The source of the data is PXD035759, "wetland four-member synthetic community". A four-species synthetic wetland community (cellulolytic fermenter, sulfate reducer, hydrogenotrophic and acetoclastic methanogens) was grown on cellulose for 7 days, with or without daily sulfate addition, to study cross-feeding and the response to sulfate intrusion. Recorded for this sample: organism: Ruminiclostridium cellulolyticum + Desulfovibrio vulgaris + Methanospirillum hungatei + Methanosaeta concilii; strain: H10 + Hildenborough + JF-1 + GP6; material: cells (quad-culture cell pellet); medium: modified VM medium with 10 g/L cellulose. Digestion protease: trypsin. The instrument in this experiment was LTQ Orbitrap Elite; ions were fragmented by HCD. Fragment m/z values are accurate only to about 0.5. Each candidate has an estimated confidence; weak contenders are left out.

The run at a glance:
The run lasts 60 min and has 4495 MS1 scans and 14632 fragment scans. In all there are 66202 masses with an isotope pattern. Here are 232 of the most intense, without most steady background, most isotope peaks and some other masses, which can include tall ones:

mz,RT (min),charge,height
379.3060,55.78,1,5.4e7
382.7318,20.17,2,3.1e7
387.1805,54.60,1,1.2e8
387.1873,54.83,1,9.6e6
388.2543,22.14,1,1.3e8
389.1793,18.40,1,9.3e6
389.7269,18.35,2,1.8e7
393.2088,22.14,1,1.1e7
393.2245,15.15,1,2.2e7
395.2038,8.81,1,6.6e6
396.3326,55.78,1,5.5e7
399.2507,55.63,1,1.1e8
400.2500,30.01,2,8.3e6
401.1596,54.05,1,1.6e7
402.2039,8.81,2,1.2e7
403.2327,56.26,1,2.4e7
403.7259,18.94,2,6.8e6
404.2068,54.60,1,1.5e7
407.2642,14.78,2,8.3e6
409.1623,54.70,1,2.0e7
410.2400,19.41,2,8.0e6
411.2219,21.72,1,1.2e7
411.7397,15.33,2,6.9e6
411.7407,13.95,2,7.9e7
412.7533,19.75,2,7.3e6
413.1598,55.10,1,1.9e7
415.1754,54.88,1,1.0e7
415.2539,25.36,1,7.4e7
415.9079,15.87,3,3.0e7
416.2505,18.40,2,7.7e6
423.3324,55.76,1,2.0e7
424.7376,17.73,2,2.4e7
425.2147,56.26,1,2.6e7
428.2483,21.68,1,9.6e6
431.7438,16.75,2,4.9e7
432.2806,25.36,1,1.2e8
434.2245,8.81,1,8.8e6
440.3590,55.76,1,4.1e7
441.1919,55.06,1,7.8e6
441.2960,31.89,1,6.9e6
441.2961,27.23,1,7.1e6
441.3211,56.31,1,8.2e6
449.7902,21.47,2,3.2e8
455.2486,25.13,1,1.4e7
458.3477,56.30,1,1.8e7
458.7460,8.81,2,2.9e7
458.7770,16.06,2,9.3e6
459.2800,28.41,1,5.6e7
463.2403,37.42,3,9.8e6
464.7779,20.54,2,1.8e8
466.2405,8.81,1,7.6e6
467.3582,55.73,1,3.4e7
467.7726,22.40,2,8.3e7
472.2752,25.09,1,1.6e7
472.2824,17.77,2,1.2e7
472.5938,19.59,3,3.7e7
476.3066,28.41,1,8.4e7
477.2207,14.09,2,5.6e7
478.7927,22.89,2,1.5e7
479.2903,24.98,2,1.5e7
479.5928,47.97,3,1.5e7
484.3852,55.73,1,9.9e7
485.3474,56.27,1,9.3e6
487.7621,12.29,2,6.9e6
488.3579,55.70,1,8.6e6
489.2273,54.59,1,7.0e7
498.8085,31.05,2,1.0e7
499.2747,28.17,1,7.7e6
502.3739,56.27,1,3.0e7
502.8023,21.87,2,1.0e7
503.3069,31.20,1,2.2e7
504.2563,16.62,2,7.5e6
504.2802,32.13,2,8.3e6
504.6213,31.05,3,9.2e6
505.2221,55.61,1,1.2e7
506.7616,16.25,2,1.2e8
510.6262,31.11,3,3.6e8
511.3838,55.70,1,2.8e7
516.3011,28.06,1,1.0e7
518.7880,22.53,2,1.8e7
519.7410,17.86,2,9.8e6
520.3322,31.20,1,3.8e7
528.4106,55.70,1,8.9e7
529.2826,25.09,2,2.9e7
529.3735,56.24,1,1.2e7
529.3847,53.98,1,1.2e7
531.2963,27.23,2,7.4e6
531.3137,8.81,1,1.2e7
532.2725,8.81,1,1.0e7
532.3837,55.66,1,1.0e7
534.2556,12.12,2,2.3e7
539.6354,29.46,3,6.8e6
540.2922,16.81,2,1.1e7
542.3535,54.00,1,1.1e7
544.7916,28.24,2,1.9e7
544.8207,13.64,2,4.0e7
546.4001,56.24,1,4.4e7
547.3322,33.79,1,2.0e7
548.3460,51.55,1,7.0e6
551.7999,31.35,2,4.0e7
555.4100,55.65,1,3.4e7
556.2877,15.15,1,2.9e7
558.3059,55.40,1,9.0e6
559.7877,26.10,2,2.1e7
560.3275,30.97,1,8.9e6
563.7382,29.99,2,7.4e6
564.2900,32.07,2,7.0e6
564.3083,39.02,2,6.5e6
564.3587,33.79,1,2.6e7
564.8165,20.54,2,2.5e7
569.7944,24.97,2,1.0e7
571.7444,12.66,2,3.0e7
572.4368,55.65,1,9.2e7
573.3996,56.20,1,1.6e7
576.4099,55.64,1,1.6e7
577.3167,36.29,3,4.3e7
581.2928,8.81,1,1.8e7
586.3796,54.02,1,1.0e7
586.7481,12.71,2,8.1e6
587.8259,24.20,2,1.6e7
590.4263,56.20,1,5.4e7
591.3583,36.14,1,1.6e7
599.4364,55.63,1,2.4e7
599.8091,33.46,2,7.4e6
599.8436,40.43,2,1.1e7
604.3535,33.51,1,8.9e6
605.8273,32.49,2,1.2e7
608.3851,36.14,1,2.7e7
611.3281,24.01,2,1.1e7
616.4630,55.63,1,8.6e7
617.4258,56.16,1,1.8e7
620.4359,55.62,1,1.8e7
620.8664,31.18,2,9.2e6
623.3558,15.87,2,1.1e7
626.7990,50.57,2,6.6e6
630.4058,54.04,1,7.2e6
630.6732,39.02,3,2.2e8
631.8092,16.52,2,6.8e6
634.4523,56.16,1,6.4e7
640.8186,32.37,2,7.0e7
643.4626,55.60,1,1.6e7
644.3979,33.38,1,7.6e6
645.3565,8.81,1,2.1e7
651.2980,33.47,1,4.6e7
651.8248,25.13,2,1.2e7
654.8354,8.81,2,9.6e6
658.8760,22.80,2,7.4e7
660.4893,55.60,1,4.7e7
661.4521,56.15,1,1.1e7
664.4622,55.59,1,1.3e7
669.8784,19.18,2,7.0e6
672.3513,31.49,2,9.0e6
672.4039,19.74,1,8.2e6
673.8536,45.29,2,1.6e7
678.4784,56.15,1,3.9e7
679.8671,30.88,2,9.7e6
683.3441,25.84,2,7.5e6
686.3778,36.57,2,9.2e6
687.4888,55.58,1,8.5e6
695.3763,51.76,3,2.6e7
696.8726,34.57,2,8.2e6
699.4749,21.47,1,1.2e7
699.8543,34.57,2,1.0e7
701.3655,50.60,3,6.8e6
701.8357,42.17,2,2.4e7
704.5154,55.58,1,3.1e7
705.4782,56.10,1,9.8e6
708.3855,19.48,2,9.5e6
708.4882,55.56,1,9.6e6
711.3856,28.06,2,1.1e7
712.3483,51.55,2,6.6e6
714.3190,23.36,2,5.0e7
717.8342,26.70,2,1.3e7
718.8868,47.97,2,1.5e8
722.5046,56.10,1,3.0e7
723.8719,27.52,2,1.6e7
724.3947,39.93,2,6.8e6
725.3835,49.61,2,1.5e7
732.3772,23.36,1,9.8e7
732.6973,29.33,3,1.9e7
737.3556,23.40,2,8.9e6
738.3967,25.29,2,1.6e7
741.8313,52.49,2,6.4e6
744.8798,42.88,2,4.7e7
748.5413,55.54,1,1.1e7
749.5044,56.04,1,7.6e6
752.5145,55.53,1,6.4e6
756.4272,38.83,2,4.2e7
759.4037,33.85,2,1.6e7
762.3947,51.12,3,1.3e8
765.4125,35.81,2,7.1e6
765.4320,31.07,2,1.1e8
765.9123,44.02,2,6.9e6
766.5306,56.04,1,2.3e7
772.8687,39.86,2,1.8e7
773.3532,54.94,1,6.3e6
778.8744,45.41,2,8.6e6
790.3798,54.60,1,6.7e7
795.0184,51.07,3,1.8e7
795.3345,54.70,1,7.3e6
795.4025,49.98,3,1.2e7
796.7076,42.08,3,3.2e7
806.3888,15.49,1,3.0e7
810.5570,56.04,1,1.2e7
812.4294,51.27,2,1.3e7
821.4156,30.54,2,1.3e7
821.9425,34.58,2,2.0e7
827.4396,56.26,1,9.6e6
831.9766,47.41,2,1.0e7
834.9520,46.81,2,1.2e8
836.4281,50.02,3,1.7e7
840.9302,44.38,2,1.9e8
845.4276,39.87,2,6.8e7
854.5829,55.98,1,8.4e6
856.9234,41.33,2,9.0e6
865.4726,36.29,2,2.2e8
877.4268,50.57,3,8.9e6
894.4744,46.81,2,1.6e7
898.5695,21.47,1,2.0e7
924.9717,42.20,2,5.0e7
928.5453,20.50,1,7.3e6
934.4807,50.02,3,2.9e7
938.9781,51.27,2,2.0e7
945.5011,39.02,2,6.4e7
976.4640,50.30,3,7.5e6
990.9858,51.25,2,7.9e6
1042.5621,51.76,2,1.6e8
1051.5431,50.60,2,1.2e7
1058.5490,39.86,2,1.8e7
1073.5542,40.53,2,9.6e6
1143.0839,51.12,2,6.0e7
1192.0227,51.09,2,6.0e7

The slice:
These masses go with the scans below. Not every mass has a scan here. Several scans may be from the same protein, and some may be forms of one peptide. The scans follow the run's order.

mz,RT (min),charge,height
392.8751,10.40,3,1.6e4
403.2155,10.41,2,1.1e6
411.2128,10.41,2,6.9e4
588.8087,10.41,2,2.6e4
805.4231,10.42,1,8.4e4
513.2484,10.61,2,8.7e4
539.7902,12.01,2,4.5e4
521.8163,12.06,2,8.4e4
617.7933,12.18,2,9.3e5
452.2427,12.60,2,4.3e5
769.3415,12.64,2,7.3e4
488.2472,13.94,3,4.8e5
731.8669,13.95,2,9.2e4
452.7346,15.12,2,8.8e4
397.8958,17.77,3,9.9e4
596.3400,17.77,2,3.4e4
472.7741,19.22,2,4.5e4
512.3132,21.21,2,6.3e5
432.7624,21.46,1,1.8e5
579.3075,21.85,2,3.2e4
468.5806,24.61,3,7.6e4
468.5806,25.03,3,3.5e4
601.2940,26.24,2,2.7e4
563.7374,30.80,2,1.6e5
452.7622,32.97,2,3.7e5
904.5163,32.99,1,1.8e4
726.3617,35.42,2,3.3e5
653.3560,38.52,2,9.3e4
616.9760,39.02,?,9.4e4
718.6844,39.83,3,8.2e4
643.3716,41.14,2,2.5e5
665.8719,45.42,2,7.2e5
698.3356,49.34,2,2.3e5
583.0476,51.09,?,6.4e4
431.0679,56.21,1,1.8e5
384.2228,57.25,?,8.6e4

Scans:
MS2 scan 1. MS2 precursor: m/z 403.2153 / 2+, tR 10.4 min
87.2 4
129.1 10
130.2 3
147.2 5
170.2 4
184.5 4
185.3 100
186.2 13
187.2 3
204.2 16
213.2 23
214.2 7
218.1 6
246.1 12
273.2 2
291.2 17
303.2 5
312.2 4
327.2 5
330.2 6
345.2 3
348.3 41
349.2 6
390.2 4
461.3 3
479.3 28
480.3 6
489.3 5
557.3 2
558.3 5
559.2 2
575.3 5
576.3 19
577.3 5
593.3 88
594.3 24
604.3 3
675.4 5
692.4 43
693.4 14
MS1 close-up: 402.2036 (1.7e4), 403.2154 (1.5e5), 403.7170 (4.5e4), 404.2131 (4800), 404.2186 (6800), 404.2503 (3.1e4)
Annotated peaks:
147.2: y1 +K
204.2: y2 +G
291.2: y3 +S
348.3: y4 +G
479.3: y5 +M
593.3: y6 +N
692.4: y7 +V
213.2: b2 +IV
327.2: b3 +N
129.1: y1-H2O
273.2: y3-H2O
330.2: y4-H2O
461.3: y5-H2O
575.3: y6-H2O
576.3: y6-NH3
675.4: y7-NH3
185.3: a2
480.3: y5 M+1
577.3: y6-NH3 M+1
594.3: y6 M+1
693.4: y7 M+1
Proposed peptide: IVNMGSGK
Estimated confidence: secure

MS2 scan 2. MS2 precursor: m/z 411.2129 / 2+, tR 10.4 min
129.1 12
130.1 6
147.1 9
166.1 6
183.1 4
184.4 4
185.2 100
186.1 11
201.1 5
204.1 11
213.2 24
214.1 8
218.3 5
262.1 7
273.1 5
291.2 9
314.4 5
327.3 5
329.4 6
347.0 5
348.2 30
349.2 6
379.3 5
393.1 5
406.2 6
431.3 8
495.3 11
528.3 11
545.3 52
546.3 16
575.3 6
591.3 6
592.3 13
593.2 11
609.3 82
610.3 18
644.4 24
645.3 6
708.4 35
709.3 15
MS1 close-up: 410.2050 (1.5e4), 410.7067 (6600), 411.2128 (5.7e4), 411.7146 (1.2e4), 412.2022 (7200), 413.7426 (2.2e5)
Against scan 1, this peptide measures about 16.00 Da heavier. Shared peaks include that scan's b2, b3, y1, y2, y3 and y4. Moved by the same mass: scan 1's y5 to 495.3, y6 to 609.3, y7 to 708.4.
Annotated peaks:
147.1: y1 +K
204.1: y2 +G
291.2: y3 +S
348.2: y4 +G
495.3: y5 +M(+15.99)
609.3: y6 +N
708.4: y7 +V
213.2: b2 +IV
327.3: b3 +N
129.1: y1-H2O
273.1: y3-H2O
591.3: y6-H2O
592.3: y6-NH3
185.2: a2
610.3: y6 M+1
709.3: y7 M+1
Proposed peptide: IVNM(+15.99)GSGK
Estimated confidence: secure

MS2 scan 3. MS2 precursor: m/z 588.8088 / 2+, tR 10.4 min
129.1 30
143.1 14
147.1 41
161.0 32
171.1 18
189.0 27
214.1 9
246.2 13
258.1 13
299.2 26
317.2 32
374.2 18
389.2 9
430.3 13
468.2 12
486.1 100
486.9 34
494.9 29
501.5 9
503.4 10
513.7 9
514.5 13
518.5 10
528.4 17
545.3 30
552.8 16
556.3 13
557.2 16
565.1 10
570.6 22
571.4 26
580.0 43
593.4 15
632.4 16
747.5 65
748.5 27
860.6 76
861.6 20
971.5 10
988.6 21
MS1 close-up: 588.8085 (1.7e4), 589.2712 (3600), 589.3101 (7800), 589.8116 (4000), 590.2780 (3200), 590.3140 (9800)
Annotated peaks:
147.1: y1 +K
246.2: y2 +V
374.2: y3 +K
503.4: y4 +E
632.4: y5 +E
747.5: y6 +D
860.6: y7 +I
988.6: y8 +Q
494.9: y8++
189.0: b2 +ST
317.2: b3 +Q
430.3: b4 +I
129.1: y1-H2O
971.5: y8-NH3
171.1: b2-H2O
299.2: b3-H2O
528.4: b5-NH3
161.0: a2
545.3: b5 or y9++
580.0: precursor-H2O++
748.5: y6 M+1
861.6: y7 M+1
Proposed peptide: STQIDEEKVK
Estimated confidence: secure

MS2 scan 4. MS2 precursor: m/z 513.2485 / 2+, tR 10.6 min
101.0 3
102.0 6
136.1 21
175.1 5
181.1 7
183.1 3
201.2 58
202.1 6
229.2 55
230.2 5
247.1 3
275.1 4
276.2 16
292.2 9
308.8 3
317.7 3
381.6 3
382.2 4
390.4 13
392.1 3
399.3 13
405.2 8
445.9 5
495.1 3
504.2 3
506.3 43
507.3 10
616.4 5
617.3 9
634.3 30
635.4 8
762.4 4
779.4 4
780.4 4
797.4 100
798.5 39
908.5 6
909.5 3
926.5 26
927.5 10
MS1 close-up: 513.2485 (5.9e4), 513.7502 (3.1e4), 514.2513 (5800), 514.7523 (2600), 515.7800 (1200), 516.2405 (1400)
Annotated peaks: no ion series assigned
Proposed peptide: not identified

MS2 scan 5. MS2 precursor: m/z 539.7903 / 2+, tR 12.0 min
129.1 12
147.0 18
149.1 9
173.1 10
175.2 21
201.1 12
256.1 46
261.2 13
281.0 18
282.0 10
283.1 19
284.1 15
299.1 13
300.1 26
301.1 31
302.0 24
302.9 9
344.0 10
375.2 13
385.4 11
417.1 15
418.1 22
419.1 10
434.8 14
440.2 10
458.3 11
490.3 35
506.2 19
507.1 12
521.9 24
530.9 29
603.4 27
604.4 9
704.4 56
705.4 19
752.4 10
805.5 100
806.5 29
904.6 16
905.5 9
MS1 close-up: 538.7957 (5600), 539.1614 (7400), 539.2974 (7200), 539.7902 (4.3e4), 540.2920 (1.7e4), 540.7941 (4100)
Annotated peaks:
261.2: y2 +NK
490.3: y4 +TQ
603.4: y5 +I
704.4: y6 +T
805.5: y7 +T
904.6: y8 +V
175.2: b2 +SS
375.2: b4 +VT
129.1: y1-H2O
256.1: b3-H2O
458.3: b5-H2O
147.0: a2 or y1
530.9: precursor-H2O++
604.4: y5 M+1
705.4: y6 M+1
806.5: y7 M+1
905.5: y8 M+1
Proposed peptide: SSVTTITQNK
Estimated confidence: secure

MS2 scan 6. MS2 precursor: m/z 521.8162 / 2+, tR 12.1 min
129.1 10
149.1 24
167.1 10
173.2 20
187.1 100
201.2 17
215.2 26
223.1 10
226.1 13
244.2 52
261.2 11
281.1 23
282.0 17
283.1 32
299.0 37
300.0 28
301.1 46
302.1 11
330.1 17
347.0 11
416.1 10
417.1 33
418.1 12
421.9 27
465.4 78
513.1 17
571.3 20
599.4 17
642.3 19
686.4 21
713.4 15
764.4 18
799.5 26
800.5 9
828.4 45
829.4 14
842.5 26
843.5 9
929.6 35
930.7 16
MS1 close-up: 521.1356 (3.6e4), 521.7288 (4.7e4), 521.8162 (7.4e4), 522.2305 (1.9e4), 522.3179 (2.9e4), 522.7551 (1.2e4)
Annotated peaks:
244.2: y2 +PK
599.4: y5 +NKI
842.5: y8 +GSV
421.9: y8++
929.6: y9 +S
465.4: y9++
201.2: b2 +IS
686.4: b7
799.5: b8 +I
129.1: y1-H2O
226.1: y2-H2O
173.2: a2
513.1: precursor-H2O++
800.5: b8 M+1
843.5: y8 M+1
930.7: y9 M+1
Proposed peptide: ISGSVNKIPK
Estimated confidence: secure

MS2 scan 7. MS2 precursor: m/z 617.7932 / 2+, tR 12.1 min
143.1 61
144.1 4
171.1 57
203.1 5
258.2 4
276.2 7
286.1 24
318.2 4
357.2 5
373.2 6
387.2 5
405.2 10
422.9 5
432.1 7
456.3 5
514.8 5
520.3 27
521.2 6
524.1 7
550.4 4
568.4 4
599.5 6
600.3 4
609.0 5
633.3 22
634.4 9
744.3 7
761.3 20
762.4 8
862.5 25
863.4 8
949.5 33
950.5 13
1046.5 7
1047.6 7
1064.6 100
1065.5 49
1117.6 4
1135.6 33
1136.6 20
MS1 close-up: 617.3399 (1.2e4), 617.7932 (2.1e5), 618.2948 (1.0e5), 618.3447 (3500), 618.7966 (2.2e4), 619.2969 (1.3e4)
Annotated peaks:
276.2: y2 +EK
405.2: y3 +E
520.3: y4 +D
633.3: y5 +I
761.3: y6 +Q
862.5: y7 +T
949.5: y8 +S
1064.6: y9 +D
1135.6: y10 +A
568.4: y10++
171.1: b2 +VA
286.1: b3 +D
373.2: b4 +S
387.2: y3-H2O
744.3: y6-NH3
422.9: y7-H2O++
1046.5: y9-H2O
1117.6: y10-H2O
456.3: b5-H2O
143.1: a2
609.0: precursor-H2O++
521.2: y4 M+1
634.4: y5 M+1
762.4: y6 M+1
863.4: y7 M+1
950.5: y8 M+1
1065.5: y9 M+1
1136.6: y10 M+1
Proposed peptide: VADSTQIDEEK
Estimated confidence: secure

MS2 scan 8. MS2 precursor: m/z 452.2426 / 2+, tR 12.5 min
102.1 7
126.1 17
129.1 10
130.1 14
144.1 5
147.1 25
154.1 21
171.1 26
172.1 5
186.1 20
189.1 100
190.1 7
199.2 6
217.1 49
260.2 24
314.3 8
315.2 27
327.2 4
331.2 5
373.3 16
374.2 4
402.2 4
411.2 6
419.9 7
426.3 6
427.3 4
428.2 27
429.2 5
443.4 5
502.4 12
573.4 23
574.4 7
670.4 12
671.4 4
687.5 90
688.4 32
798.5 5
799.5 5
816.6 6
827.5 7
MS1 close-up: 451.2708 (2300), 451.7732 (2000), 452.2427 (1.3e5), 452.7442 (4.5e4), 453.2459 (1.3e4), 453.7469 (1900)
Annotated peaks:
147.1: y1 +K
260.2: y2 +I
373.3: y3 +I
502.4: y4 +E
573.4: y5 +A
687.5: y6 +N
816.6: y7 +E
217.1: b2 +SE
331.2: b3 +N
402.2: b4 +A
129.1: y1-H2O
130.1: y1-NH3
670.4: y6-NH3
798.5: y7-H2O
799.5: y7-NH3
199.2: b2-H2O
314.3: b3-NH3
189.1: a2
443.4: precursor-H2O++
574.4: y5 M+1
671.4: y6-NH3 M+1
688.4: y6 M+1
Proposed peptide: SENAEIIK
Estimated confidence: secure

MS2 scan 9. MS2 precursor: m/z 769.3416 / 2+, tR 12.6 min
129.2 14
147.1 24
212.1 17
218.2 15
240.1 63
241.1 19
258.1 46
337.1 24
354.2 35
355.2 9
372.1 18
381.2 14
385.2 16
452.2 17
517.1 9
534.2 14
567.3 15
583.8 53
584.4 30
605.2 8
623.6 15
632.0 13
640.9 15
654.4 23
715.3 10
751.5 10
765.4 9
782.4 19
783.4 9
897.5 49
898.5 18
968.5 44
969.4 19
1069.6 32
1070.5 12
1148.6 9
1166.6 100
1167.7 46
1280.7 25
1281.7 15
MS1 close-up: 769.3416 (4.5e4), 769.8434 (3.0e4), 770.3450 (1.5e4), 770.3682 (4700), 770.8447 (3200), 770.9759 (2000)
Annotated peaks:
147.1: y1 +K
218.2: y2 +A
381.2: y3 +Y
567.3: y5 +DA
654.4: y6 +S
782.4: y7 +Q
897.5: y8 +D
968.5: y9 +A
1069.6: y10 +T
1166.6: y11 +P
583.8: y11++
1280.7: y12 +N
640.9: y12++
258.1: b2 +EQ
372.1: b3 +N
129.2: y1-H2O
765.4: y7-NH3
1148.6: y11-H2O
632.0: y12-H2O++
240.1: b2-H2O
354.2: b3-H2O
452.2: y4 or b4-NH3
783.4: y7 M+1
898.5: y8 M+1
969.4: y9 M+1
1070.5: y10 M+1
1167.7: y11 M+1
1281.7: y12 M+1
Proposed peptide: EQNPTADQSDAYAK
Estimated confidence: secure

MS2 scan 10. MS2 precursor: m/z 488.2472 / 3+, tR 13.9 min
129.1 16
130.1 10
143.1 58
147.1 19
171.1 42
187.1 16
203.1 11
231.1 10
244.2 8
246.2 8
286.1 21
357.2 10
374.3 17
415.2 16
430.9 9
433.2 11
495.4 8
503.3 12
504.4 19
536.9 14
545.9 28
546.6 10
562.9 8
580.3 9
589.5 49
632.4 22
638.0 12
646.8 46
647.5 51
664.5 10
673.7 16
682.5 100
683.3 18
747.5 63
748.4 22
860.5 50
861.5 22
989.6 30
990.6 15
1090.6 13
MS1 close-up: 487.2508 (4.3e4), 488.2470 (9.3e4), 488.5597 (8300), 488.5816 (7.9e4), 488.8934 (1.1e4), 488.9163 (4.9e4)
Compared with scan 7, the neutral mass is about 228.15 Da heavier. The peaks in common include that scan's b2 and b3. Moved by the same mass, divided by the ion's charge: that scan's y6 to 989.6 (y8 here), y7 to 1090.6 (y9 here), y10++ to 682.5 (y12++ here).
Annotated peaks:
147.1: y1 +K
246.2: y2 +V
503.3: y4 +EK
632.4: y5 +E
747.5: y6 +D
860.5: y7 +I
430.9: y7++
989.6: y8 +Q(+0.98)
495.4: y8++
1090.6: y9 +T
545.9: y9++
589.5: y10++ +S
646.8: y11++ +D
682.5: y12++ +A
171.1: b2 +VA
286.1: b3 +D
129.1: y1-H2O
580.3: y10-H2O++
638.0: y11-H2O++
143.1: a2
374.3: y3 or y6++
748.4: y6 M+1
861.5: y7 M+1
990.6: y8 M+1
Proposed peptide: VADSTQ(+0.98)IDEEKVK
Estimated confidence: secure

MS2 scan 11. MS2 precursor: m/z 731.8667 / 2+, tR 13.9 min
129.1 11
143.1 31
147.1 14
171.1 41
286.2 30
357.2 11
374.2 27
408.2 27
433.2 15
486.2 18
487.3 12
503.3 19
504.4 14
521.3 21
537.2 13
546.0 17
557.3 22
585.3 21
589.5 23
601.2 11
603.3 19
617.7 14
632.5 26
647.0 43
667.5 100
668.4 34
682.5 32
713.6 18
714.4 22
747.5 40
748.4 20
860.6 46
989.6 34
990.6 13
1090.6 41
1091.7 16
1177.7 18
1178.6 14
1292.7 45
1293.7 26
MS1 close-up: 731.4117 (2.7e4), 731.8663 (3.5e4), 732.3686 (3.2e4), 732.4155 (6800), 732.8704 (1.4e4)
The same neutral mass as scan 10, at another charge and at about the same time. Recurring here: that scan's y6, y7, y8, y9, y9++, y10++, y11++ and y12++.
Annotated peaks:
147.1: y1 +K
503.3: y4 +EKV
632.5: y5 +E
747.5: y6 +D
860.6: y7 +I
989.6: y8 +Q(+0.98)
1090.6: y9 +T
546.0: y9++
1177.7: y10 +S
589.5: y10++
1292.7: y11 +D
647.0: y11++
682.5: y12++ +A
171.1: b2 +VA
286.2: b3 +D
603.3: b6 +STQ(+0.98)
129.1: y1-H2O
585.3: b6-H2O
143.1: a2
374.2: y3 or y6++
748.4: y6 M+1
990.6: y8 M+1
1091.7: y9 M+1
1178.6: y10 M+1
1293.7: y11 M+1
Proposed peptide: VADSTQ(+0.98)IDEEKVK
Estimated confidence: secure

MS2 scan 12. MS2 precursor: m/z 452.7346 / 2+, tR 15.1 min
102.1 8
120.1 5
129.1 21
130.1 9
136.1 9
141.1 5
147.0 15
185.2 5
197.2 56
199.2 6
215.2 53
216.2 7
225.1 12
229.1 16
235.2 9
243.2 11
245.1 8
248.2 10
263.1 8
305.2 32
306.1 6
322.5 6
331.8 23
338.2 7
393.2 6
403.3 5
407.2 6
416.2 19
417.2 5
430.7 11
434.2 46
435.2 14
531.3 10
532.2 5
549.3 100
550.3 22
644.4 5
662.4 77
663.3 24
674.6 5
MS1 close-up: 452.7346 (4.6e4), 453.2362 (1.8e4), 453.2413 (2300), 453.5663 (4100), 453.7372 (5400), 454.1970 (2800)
Annotated peaks:
147.0: y1 +K
248.2: y2 +T
305.2: y3 +G
434.2: y4 +E
549.3: y5 +D
662.4: y6 +L
331.8: y6++
243.2: b2 +EL
129.1: y1-H2O
416.2: y4-H2O
531.3: y5-H2O
644.4: y6-H2O
225.1: b2-H2O
338.2: b3-H2O
102.1: a1
215.2: a2
435.2: y4 M+1
550.3: y5 M+1
663.3: y6 M+1
Proposed peptide: ELLDEGTK
Estimated confidence: secure

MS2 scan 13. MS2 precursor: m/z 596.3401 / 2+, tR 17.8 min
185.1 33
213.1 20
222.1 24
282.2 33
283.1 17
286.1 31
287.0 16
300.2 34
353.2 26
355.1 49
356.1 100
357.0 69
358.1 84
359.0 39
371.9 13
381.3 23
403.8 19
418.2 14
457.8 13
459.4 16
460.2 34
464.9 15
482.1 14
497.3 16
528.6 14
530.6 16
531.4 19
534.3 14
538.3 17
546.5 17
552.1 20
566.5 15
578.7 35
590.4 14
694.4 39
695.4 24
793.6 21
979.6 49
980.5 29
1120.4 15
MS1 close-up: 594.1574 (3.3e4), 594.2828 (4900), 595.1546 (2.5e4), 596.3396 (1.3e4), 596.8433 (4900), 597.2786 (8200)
Annotated peaks:
460.2: y4
694.4: y6 +PH
793.6: y7 +V
979.6: y9 +SV
213.1: b2 +VL
300.2: b3 +S
282.2: b3-H2O
381.3: b4-H2O
185.1: a2
980.5: y9 M+1
Proposed peptide: VLSVVPHPESK
Estimated confidence: secure

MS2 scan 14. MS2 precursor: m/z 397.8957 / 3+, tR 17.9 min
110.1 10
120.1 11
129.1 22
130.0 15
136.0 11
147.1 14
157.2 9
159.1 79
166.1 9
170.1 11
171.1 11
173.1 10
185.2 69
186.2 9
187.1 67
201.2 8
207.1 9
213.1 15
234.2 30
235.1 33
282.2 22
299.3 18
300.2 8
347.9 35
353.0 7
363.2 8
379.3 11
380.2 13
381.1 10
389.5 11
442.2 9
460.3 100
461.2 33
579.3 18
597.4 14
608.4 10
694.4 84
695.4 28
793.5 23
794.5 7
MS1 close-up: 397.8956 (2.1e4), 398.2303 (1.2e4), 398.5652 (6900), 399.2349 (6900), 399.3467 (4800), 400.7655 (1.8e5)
Same neutral mass as scan 13, in a different charge state and at about the same time. Recurring here: scan 13's b2, b3, y4, y6 and y7.
Annotated peaks:
147.1: y1 +K
234.2: y2 +S
363.2: y3 +E
460.3: y4 +P
597.4: y5 +H
299.3: y5++
694.4: y6 +P
347.9: y6++
793.5: y7 +V
213.1: b2 +VL
300.2: b3 +S
129.1: y1-H2O
442.2: y4-H2O
579.3: y5-H2O
282.2: b3-H2O
185.2: a2
110.1: immonium H
461.2: y4 M+1
695.4: y6 M+1
794.5: y7 M+1
Proposed peptide: VLSVVPHPESK
Estimated confidence: secure

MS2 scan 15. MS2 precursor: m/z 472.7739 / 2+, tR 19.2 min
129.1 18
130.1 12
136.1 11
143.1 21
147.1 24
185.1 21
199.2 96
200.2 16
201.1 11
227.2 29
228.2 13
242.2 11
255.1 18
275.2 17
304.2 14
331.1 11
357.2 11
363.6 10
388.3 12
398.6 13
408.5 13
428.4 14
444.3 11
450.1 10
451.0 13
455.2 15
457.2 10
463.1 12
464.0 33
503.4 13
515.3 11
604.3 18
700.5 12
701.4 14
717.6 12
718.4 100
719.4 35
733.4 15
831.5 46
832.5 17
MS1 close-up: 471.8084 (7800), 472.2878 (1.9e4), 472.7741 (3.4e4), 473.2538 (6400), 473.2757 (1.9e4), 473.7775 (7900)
Annotated peaks:
147.1: y1 +K
275.2: y3 +AG
388.3: y4 +L
503.4: y5 +D
604.3: y6 +T
718.4: y7 +N
831.5: y8 +L
227.2: b2 +IL
129.1: y1-H2O
701.4: y7-NH3
199.2: a2
464.0: precursor-H2O++
719.4: y7 M+1
832.5: y8 M+1
Proposed peptide: ILNTDLAGK
Estimated confidence: probable
Competing matches: IITNEINK (outside chance); INITQDIK (outside chance)

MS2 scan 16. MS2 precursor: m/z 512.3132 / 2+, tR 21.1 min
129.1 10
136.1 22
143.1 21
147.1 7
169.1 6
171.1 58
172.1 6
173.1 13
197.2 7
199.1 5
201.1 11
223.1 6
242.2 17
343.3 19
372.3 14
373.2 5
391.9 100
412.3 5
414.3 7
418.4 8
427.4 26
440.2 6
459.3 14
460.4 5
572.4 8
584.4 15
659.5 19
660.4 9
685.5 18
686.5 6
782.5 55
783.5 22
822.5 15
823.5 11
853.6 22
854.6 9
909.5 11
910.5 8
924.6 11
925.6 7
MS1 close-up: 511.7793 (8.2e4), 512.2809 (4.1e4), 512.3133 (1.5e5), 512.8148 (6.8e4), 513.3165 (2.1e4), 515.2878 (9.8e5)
Annotated peaks:
147.1: y1 +K
343.3: y3 +PV
414.3: y4 +A
584.4: y6 +GL
685.5: y7 +T
782.5: y8 +P
391.9: y8++
853.6: y9 +A
427.4: y9++
924.6: y10 +A
171.1: b2 +VA
242.2: b3 +A
440.2: b5 +PT
129.1: y1-H2O
418.4: y9-H2O++
143.1: a2
412.3: a5
686.5: y7 M+1
783.5: y8 M+1
854.6: y9 M+1
925.6: y10 M+1
Proposed peptide: VAAPTGLAPVK
Estimated confidence: secure

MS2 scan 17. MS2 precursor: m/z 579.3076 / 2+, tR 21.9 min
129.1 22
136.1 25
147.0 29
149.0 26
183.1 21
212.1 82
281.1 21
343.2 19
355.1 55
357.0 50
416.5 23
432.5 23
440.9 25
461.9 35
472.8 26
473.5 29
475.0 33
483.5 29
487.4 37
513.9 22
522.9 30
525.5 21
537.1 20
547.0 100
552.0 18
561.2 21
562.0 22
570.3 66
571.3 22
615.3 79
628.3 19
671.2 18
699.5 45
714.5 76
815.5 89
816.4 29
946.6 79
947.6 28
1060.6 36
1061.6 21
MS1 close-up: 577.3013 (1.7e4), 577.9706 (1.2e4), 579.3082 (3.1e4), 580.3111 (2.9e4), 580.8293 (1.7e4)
Annotated peaks:
416.5: y3 +LQR
487.4: y4 +A
615.3: y5 +Q
714.5: y6 +V
815.5: y7 +T
946.6: y8 +M
1060.6: y9 +N
212.1: b2 +PN
343.2: b3 +M
671.2: b6 +TVQ
570.3: precursor-H2O++
816.4: y7 M+1
947.6: y8 M+1
1061.6: y9 M+1
Proposed peptide: PNMTVQALQR
Estimated confidence: secure

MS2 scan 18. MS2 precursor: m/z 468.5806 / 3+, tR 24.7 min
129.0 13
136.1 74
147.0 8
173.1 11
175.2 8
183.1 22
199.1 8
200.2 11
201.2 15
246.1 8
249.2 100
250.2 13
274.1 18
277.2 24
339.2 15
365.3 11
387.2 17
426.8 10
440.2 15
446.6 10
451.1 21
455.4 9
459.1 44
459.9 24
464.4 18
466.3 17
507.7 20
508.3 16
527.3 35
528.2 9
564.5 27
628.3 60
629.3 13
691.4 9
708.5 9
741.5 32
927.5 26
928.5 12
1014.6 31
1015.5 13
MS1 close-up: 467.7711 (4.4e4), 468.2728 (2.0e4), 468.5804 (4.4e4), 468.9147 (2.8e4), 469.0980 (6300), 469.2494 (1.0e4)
Annotated peaks:
175.2: y1 +R
246.1: y2 +A
440.2: y4 +GH
527.3: y5 +S
628.3: y6 +T
741.5: y7 +L
927.5: y9 +GE
464.4: y9++
1014.6: y10 +S
507.7: y10++
339.2: y10+++
564.5: y11++ +I
277.2: b2 +YI
426.8: y8-H2O++
455.4: y9-H2O++
249.2: a2
136.1: immonium Y
528.2: y5 M+1
629.3: y6 M+1
928.5: y9 M+1
1015.5: y10 M+1
Proposed peptide: YIISGELTSGHAR
Estimated confidence: secure

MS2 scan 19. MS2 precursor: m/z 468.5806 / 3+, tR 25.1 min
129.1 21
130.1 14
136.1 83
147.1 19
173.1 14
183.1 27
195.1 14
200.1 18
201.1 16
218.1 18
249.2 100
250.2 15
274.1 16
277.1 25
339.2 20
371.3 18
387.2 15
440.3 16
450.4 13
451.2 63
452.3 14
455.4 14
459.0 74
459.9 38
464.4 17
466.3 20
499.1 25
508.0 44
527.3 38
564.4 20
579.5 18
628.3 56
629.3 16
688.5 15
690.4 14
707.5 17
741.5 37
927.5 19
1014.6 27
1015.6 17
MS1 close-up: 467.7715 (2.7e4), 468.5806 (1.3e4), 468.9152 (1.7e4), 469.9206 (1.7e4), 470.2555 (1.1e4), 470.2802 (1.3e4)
Same precursor as scan 18 and at about the same time. Shared peaks include scan 18's y6, y7, y9, y9++, y10, y10++, y10+++ and y11++.
Annotated peaks:
440.3: y4
527.3: y5 +S
628.3: y6 +T
741.5: y7 +L
371.3: y7++
927.5: y9 +GE
464.4: y9++
1014.6: y10 +S
508.0: y10++
339.2: y10+++
564.4: y11++ +I
277.1: b2 +YI
455.4: y9-H2O++
249.2: a2
136.1: immonium Y
629.3: y6 M+1
1015.6: y10 M+1
Proposed peptide: YIISGELTSGHAR
Estimated confidence: secure

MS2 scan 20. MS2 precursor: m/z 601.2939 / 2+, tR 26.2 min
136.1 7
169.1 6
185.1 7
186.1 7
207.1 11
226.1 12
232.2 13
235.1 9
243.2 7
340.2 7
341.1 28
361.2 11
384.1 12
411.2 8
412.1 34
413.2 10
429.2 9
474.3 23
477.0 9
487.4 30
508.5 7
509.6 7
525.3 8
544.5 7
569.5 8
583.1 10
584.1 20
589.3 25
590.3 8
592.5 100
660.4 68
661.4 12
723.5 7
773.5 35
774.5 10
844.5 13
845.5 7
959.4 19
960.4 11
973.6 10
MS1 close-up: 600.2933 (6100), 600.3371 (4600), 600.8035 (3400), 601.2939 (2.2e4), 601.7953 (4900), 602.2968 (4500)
Annotated peaks:
232.2: y2 +GR
361.2: y3 +E
474.3: y4 +I
589.3: y5 +D
660.4: y6 +A
773.5: y7 +L
844.5: y8 +A
959.4: y9 +D
243.2: b2 +QN
429.2: b4 +DA
226.1: b2-NH3
340.2: b3-H2O
341.1: b3-NH3
411.2: b4-H2O
412.1: b4-NH3
525.3: b5-NH3
592.5: precursor-H2O++
413.2: b4-NH3 M+1
590.3: y5 M+1
661.4: y6 M+1
774.5: y7 M+1
845.5: y8 M+1
960.4: y9 M+1
Proposed peptide: QNDALADIEGR
Estimated confidence: secure

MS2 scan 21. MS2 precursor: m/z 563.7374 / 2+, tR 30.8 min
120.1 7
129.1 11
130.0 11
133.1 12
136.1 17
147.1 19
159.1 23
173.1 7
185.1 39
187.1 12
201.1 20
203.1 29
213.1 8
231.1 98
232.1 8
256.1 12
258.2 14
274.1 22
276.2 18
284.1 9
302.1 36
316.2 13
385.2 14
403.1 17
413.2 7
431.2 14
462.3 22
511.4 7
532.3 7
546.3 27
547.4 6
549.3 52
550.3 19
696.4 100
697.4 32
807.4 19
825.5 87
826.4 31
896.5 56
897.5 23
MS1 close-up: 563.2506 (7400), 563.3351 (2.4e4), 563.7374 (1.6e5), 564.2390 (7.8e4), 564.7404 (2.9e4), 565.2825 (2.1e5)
Annotated peaks:
147.1: y1 +K
276.2: y2 +E
462.3: y3 +W
549.3: y4 +S
696.4: y5 +F
825.5: y6 +E
896.5: y7 +A
231.1: b2 +DD
302.1: b3 +A
431.2: b4 +E
129.1: y1-H2O
258.2: y2-H2O
532.3: y4-NH3
807.4: y6-H2O
213.1: b2-H2O
284.1: b3-H2O
413.2: b4-H2O
203.1: a2
274.1: a3
120.1: immonium F
159.1: immonium W
550.3: y4 M+1
697.4: y5 M+1
826.4: y6 M+1
897.5: y7 M+1
Proposed peptide: DDAEFSWEK
Estimated confidence: secure

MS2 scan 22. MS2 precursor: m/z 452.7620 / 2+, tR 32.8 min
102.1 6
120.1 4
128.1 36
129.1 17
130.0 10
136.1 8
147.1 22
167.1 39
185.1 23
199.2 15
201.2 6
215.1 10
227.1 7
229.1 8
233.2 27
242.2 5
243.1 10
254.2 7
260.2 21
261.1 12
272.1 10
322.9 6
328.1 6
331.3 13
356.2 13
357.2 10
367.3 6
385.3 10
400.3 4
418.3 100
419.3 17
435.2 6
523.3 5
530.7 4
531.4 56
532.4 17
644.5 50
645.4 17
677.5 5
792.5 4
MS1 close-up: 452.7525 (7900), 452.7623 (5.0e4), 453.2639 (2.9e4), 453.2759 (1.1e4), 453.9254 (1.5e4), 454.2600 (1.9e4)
Annotated peaks:
147.1: y1 +K
260.2: y2 +L
331.3: y3 +A
418.3: y4 +S
531.4: y5 +I
644.5: y6 +L
322.9: y6++
261.1: b2 +EM
242.2: y2-H2O
400.3: y4-H2O
243.1: b2-H2O
356.2: b3-H2O
102.1: a1
233.2: a2
419.3: y4 M+1
532.4: y5 M+1
Proposed peptide: EMLISALK
Estimated confidence: secure

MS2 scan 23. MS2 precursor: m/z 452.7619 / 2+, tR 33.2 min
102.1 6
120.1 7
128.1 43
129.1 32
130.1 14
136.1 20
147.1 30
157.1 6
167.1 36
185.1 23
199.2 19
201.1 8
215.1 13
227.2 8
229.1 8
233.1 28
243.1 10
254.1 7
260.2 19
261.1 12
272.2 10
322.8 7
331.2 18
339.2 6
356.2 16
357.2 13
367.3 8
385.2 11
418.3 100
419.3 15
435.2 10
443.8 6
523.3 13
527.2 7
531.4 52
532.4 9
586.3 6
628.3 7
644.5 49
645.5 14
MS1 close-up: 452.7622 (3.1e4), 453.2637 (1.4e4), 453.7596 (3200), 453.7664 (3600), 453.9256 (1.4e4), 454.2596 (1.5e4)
The same precursor as scan 22 and at about the same time. The peaks in common include that scan's b2, y1, y2, y3, y4, y5, y6 and y6++.
Annotated peaks:
147.1: y1 +K
260.2: y2 +L
331.2: y3 +A
418.3: y4 +S
531.4: y5 +I
644.5: y6 +L
322.8: y6++
261.1: b2 +EM
243.1: b2-H2O
356.2: b3-H2O
628.3: b6-NH3
102.1: a1
233.1: a2
443.8: precursor-H2O++
419.3: y4 M+1
532.4: y5 M+1
645.5: y6 M+1
Proposed peptide: EMLISALK
Estimated confidence: secure

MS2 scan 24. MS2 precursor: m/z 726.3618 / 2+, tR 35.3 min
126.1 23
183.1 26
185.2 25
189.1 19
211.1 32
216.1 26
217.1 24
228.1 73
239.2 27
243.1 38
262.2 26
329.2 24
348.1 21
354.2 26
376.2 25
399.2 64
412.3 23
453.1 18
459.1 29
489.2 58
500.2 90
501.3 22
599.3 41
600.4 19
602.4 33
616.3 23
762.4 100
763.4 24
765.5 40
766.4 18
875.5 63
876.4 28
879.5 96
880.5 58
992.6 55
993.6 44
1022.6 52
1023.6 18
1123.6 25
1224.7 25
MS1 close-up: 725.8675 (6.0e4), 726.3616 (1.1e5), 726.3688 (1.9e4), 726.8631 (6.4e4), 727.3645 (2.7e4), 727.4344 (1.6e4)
Annotated peaks: no ion series assigned
Proposed peptide: no confident match

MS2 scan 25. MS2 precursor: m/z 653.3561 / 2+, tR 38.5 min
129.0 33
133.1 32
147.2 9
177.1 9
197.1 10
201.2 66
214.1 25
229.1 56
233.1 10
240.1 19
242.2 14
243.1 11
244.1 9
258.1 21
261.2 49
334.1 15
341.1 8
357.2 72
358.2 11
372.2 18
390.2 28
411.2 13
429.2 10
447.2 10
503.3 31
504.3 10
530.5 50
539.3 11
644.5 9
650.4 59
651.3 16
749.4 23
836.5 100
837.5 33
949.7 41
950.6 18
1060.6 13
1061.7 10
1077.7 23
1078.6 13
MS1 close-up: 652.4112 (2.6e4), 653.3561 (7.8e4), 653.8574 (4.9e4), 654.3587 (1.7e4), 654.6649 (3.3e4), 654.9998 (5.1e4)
Annotated peaks:
147.2: y1 +K
261.2: y2 +N
390.2: y3 +E
503.3: y4 +L
650.4: y5 +F
749.4: y6 +V
836.5: y7 +S
949.7: y8 +I
1077.7: y9 +Q
229.1: b2 +VE
357.2: b3 +Q
372.2: y3-H2O
1060.6: y9-NH3
530.5: y9-H2O++
201.2: a2
539.3: b5-H2O or y9++
644.5: precursor-H2O++
358.2: b3 M+1
504.3: y4 M+1
651.3: y5 M+1
837.5: y7 M+1
950.6: y8 M+1
1061.7: y9-NH3 M+1
1078.6: y9 M+1
Proposed peptide: VEQISVFLENK
Estimated confidence: secure

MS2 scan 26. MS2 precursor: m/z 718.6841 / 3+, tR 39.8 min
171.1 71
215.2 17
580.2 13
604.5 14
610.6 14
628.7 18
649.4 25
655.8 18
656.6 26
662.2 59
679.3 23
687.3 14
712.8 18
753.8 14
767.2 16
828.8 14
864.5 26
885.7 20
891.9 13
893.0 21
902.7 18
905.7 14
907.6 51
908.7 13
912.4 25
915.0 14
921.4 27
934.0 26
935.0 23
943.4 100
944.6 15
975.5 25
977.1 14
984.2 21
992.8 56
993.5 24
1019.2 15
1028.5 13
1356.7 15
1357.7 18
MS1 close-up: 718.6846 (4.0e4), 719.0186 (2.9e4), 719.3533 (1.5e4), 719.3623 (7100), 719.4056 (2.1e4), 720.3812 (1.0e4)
Annotated peaks: no ion series assigned
Proposed peptide: none found

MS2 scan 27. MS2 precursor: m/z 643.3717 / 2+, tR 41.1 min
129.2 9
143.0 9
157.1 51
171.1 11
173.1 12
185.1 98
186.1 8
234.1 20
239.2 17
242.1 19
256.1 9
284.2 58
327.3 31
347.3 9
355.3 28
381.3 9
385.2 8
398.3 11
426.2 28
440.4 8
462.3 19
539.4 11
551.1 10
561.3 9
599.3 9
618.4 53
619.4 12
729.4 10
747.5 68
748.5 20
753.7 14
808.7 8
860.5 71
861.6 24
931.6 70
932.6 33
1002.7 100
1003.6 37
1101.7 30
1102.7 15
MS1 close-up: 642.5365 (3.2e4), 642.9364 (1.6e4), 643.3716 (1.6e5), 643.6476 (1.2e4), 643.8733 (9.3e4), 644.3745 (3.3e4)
Annotated peaks:
234.1: y2 +SK
347.3: y3 +I
462.3: y4 +D
561.3: y5 +V
618.4: y6 +G
747.5: y7 +E
860.5: y8 +L
931.6: y9 +A
1002.7: y10 +A
1101.7: y11 +V
185.1: b2 +AL
284.2: b3 +V
355.3: b4 +A
426.2: b5 +A
539.4: b6 +L
129.2: y1-H2O
729.4: y7-H2O
157.1: a2
256.1: a3
327.3: a4
398.3: a5
619.4: y6 M+1
748.5: y7 M+1
861.6: y8 M+1
932.6: y9 M+1
1003.6: y10 M+1
1102.7: y11 M+1
Proposed peptide: ALVAALEGVDISK
Estimated confidence: secure

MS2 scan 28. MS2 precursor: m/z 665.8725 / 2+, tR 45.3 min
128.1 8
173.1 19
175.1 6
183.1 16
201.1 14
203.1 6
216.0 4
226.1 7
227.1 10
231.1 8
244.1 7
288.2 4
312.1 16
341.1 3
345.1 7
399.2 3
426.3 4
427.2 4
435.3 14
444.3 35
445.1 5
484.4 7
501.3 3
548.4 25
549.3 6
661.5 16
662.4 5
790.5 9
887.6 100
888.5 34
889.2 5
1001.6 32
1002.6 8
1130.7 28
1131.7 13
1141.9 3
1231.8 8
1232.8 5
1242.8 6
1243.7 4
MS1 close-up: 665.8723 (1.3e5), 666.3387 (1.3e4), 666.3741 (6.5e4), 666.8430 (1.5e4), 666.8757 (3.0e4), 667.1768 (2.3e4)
Annotated peaks:
175.1: y1 +R
288.2: y2 +L
435.3: y3 +F
548.4: y4 +L
661.5: y5 +I
790.5: y6 +E
887.6: y7 +P
1001.6: y8 +N
501.3: y8++
1130.7: y9 +E
1231.8: y10 +T
201.1: b2 +VT
183.1: b2-H2O
312.1: b3-H2O
426.3: b4-H2O
173.1: a2
444.3: b4 or y7++
549.3: y4 M+1
662.4: y5 M+1
888.5: y7 M+1
1002.6: y8 M+1
1131.7: y9 M+1
1232.8: y10 M+1
Proposed peptide: VTENPEILFLR
Estimated confidence: secure

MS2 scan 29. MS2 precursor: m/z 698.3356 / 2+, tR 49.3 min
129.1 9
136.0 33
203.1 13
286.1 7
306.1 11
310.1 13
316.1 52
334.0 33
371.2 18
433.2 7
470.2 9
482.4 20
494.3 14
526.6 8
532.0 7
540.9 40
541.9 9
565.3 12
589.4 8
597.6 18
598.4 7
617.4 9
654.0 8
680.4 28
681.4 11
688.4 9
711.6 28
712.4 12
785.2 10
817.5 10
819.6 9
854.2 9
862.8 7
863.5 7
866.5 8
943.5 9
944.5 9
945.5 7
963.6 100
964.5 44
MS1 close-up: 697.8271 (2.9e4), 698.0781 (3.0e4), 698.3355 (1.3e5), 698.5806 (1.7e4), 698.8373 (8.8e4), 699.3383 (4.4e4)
Annotated peaks:
494.3: y4
565.3: y5 +A
866.5: y8 +GML
963.6: y9 +P
482.4: y9++
532.0: y10++ +V
597.6: y11++ +M
203.1: b2 +DS
334.0: b3 +M
433.2: b4 +V
129.1: y1-H2O
316.1: b3-H2O
306.1: a3
964.5: y9 M+1
Proposed peptide: DSMVPGMLAFAEK
Estimated confidence: secure

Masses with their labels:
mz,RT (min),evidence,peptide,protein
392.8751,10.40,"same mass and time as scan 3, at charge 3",STQIDEEKVK,Uncharacterized protein (B8I087)
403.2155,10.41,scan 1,IVNMGSGK,cellulase (B8I693)
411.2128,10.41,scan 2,IVNM(+15.99)GSGK,cellulase (B8I693)
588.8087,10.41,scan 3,STQIDEEKVK,Uncharacterized protein (B8I087)
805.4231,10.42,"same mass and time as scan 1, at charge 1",IVNMGSGK,cellulase (B8I693)
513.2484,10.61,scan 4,no label,-
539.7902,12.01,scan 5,SSVTTITQNK,Uncharacterized protein (B8I087)
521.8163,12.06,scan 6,ISGSVNKIPK,pheT
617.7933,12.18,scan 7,VADSTQIDEEK,Uncharacterized protein (B8I087)
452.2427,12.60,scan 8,SENAEIIK,hisA
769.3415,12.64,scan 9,EQNPTADQSDAYAK,cellulase (B8I693)
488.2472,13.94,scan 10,VADSTQ(+0.98)IDEEKVK,Uncharacterized protein (B8I087)
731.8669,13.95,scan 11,VADSTQ(+0.98)IDEEKVK,Uncharacterized protein (B8I087)
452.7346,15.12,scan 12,ELLDEGTK,metK
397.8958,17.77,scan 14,VLSVVPHPESK,pheT
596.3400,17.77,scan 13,VLSVVPHPESK,pheT
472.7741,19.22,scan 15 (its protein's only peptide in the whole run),ILNTDLAGK,rpsM (rests on one peptide)
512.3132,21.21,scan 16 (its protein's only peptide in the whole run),VAAPTGLAPVK,Tox-SHH domain-containing protein (B8I5J4) (rests on one peptide)
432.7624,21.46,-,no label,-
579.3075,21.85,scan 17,PNMTVQALQR,pheT
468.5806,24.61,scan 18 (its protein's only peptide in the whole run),YIISGELTSGHAR,ParB-like partition protein (B8I3R9) (rests on one peptide)
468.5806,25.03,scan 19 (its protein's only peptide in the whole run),YIISGELTSGHAR,ParB-like partition protein (B8I3R9) (rests on one peptide)
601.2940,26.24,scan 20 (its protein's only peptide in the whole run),QNDALADIEGR,Uncharacterized protein (Q72C29) (rests on one peptide)
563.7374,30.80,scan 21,DDAEFSWEK,metK
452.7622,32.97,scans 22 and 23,EMLISALK,hisA
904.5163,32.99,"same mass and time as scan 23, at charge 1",EMLISALK,hisA
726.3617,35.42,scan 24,no label,-
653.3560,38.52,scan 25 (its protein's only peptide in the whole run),VEQISVFLENK,ACT domain protein (Q72BM3) (rests on one peptide)
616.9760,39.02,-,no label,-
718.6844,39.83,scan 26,no label,-
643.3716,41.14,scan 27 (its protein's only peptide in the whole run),ALVAALEGVDISK,rplL (rests on one peptide)
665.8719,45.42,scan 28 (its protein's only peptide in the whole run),VTENPEILFLR,metG (rests on one peptide)
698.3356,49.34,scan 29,DSMVPGMLAFAEK,pheT
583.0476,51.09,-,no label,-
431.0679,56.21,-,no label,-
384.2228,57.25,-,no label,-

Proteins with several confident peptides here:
- Scans 1, 2 and 9: 2 peptides of cellulase (Ccel_2530, B8I693). These scans cover residues 208-215 and 260-273 of its 412 residues.
- Scans 3, 5, 7, 10 and 11: 4 peptides of Uncharacterized protein (Ccel_3122, B8I087). These scans cover residues 32-54 of its 189 residues.
- Scans 6, 13, 14, 17 and 29: 4 peptides of Phenylalanine--tRNA ligase beta subunit (pheT, B8I1X1). These scans cover residues 51-61, 95-104, 368-377 and 552-564 of its 793 residues.
- Scans 8, 22 and 23: 2 peptides of 1-(5-phosphoribosyl)-5-[(5-phosphoribosylamino)methylideneamino] imidazole-4-carboxamide isomerase (hisA, B8I5V5). These scans cover residues 60-67 and 111-118 of its 236 residues.
- Scans 12 and 21: 2 peptides of S-adenosylmethionine synthase (metK, B8I4C1). These scans cover residues 226-233 and 375-383 of its 396 residues.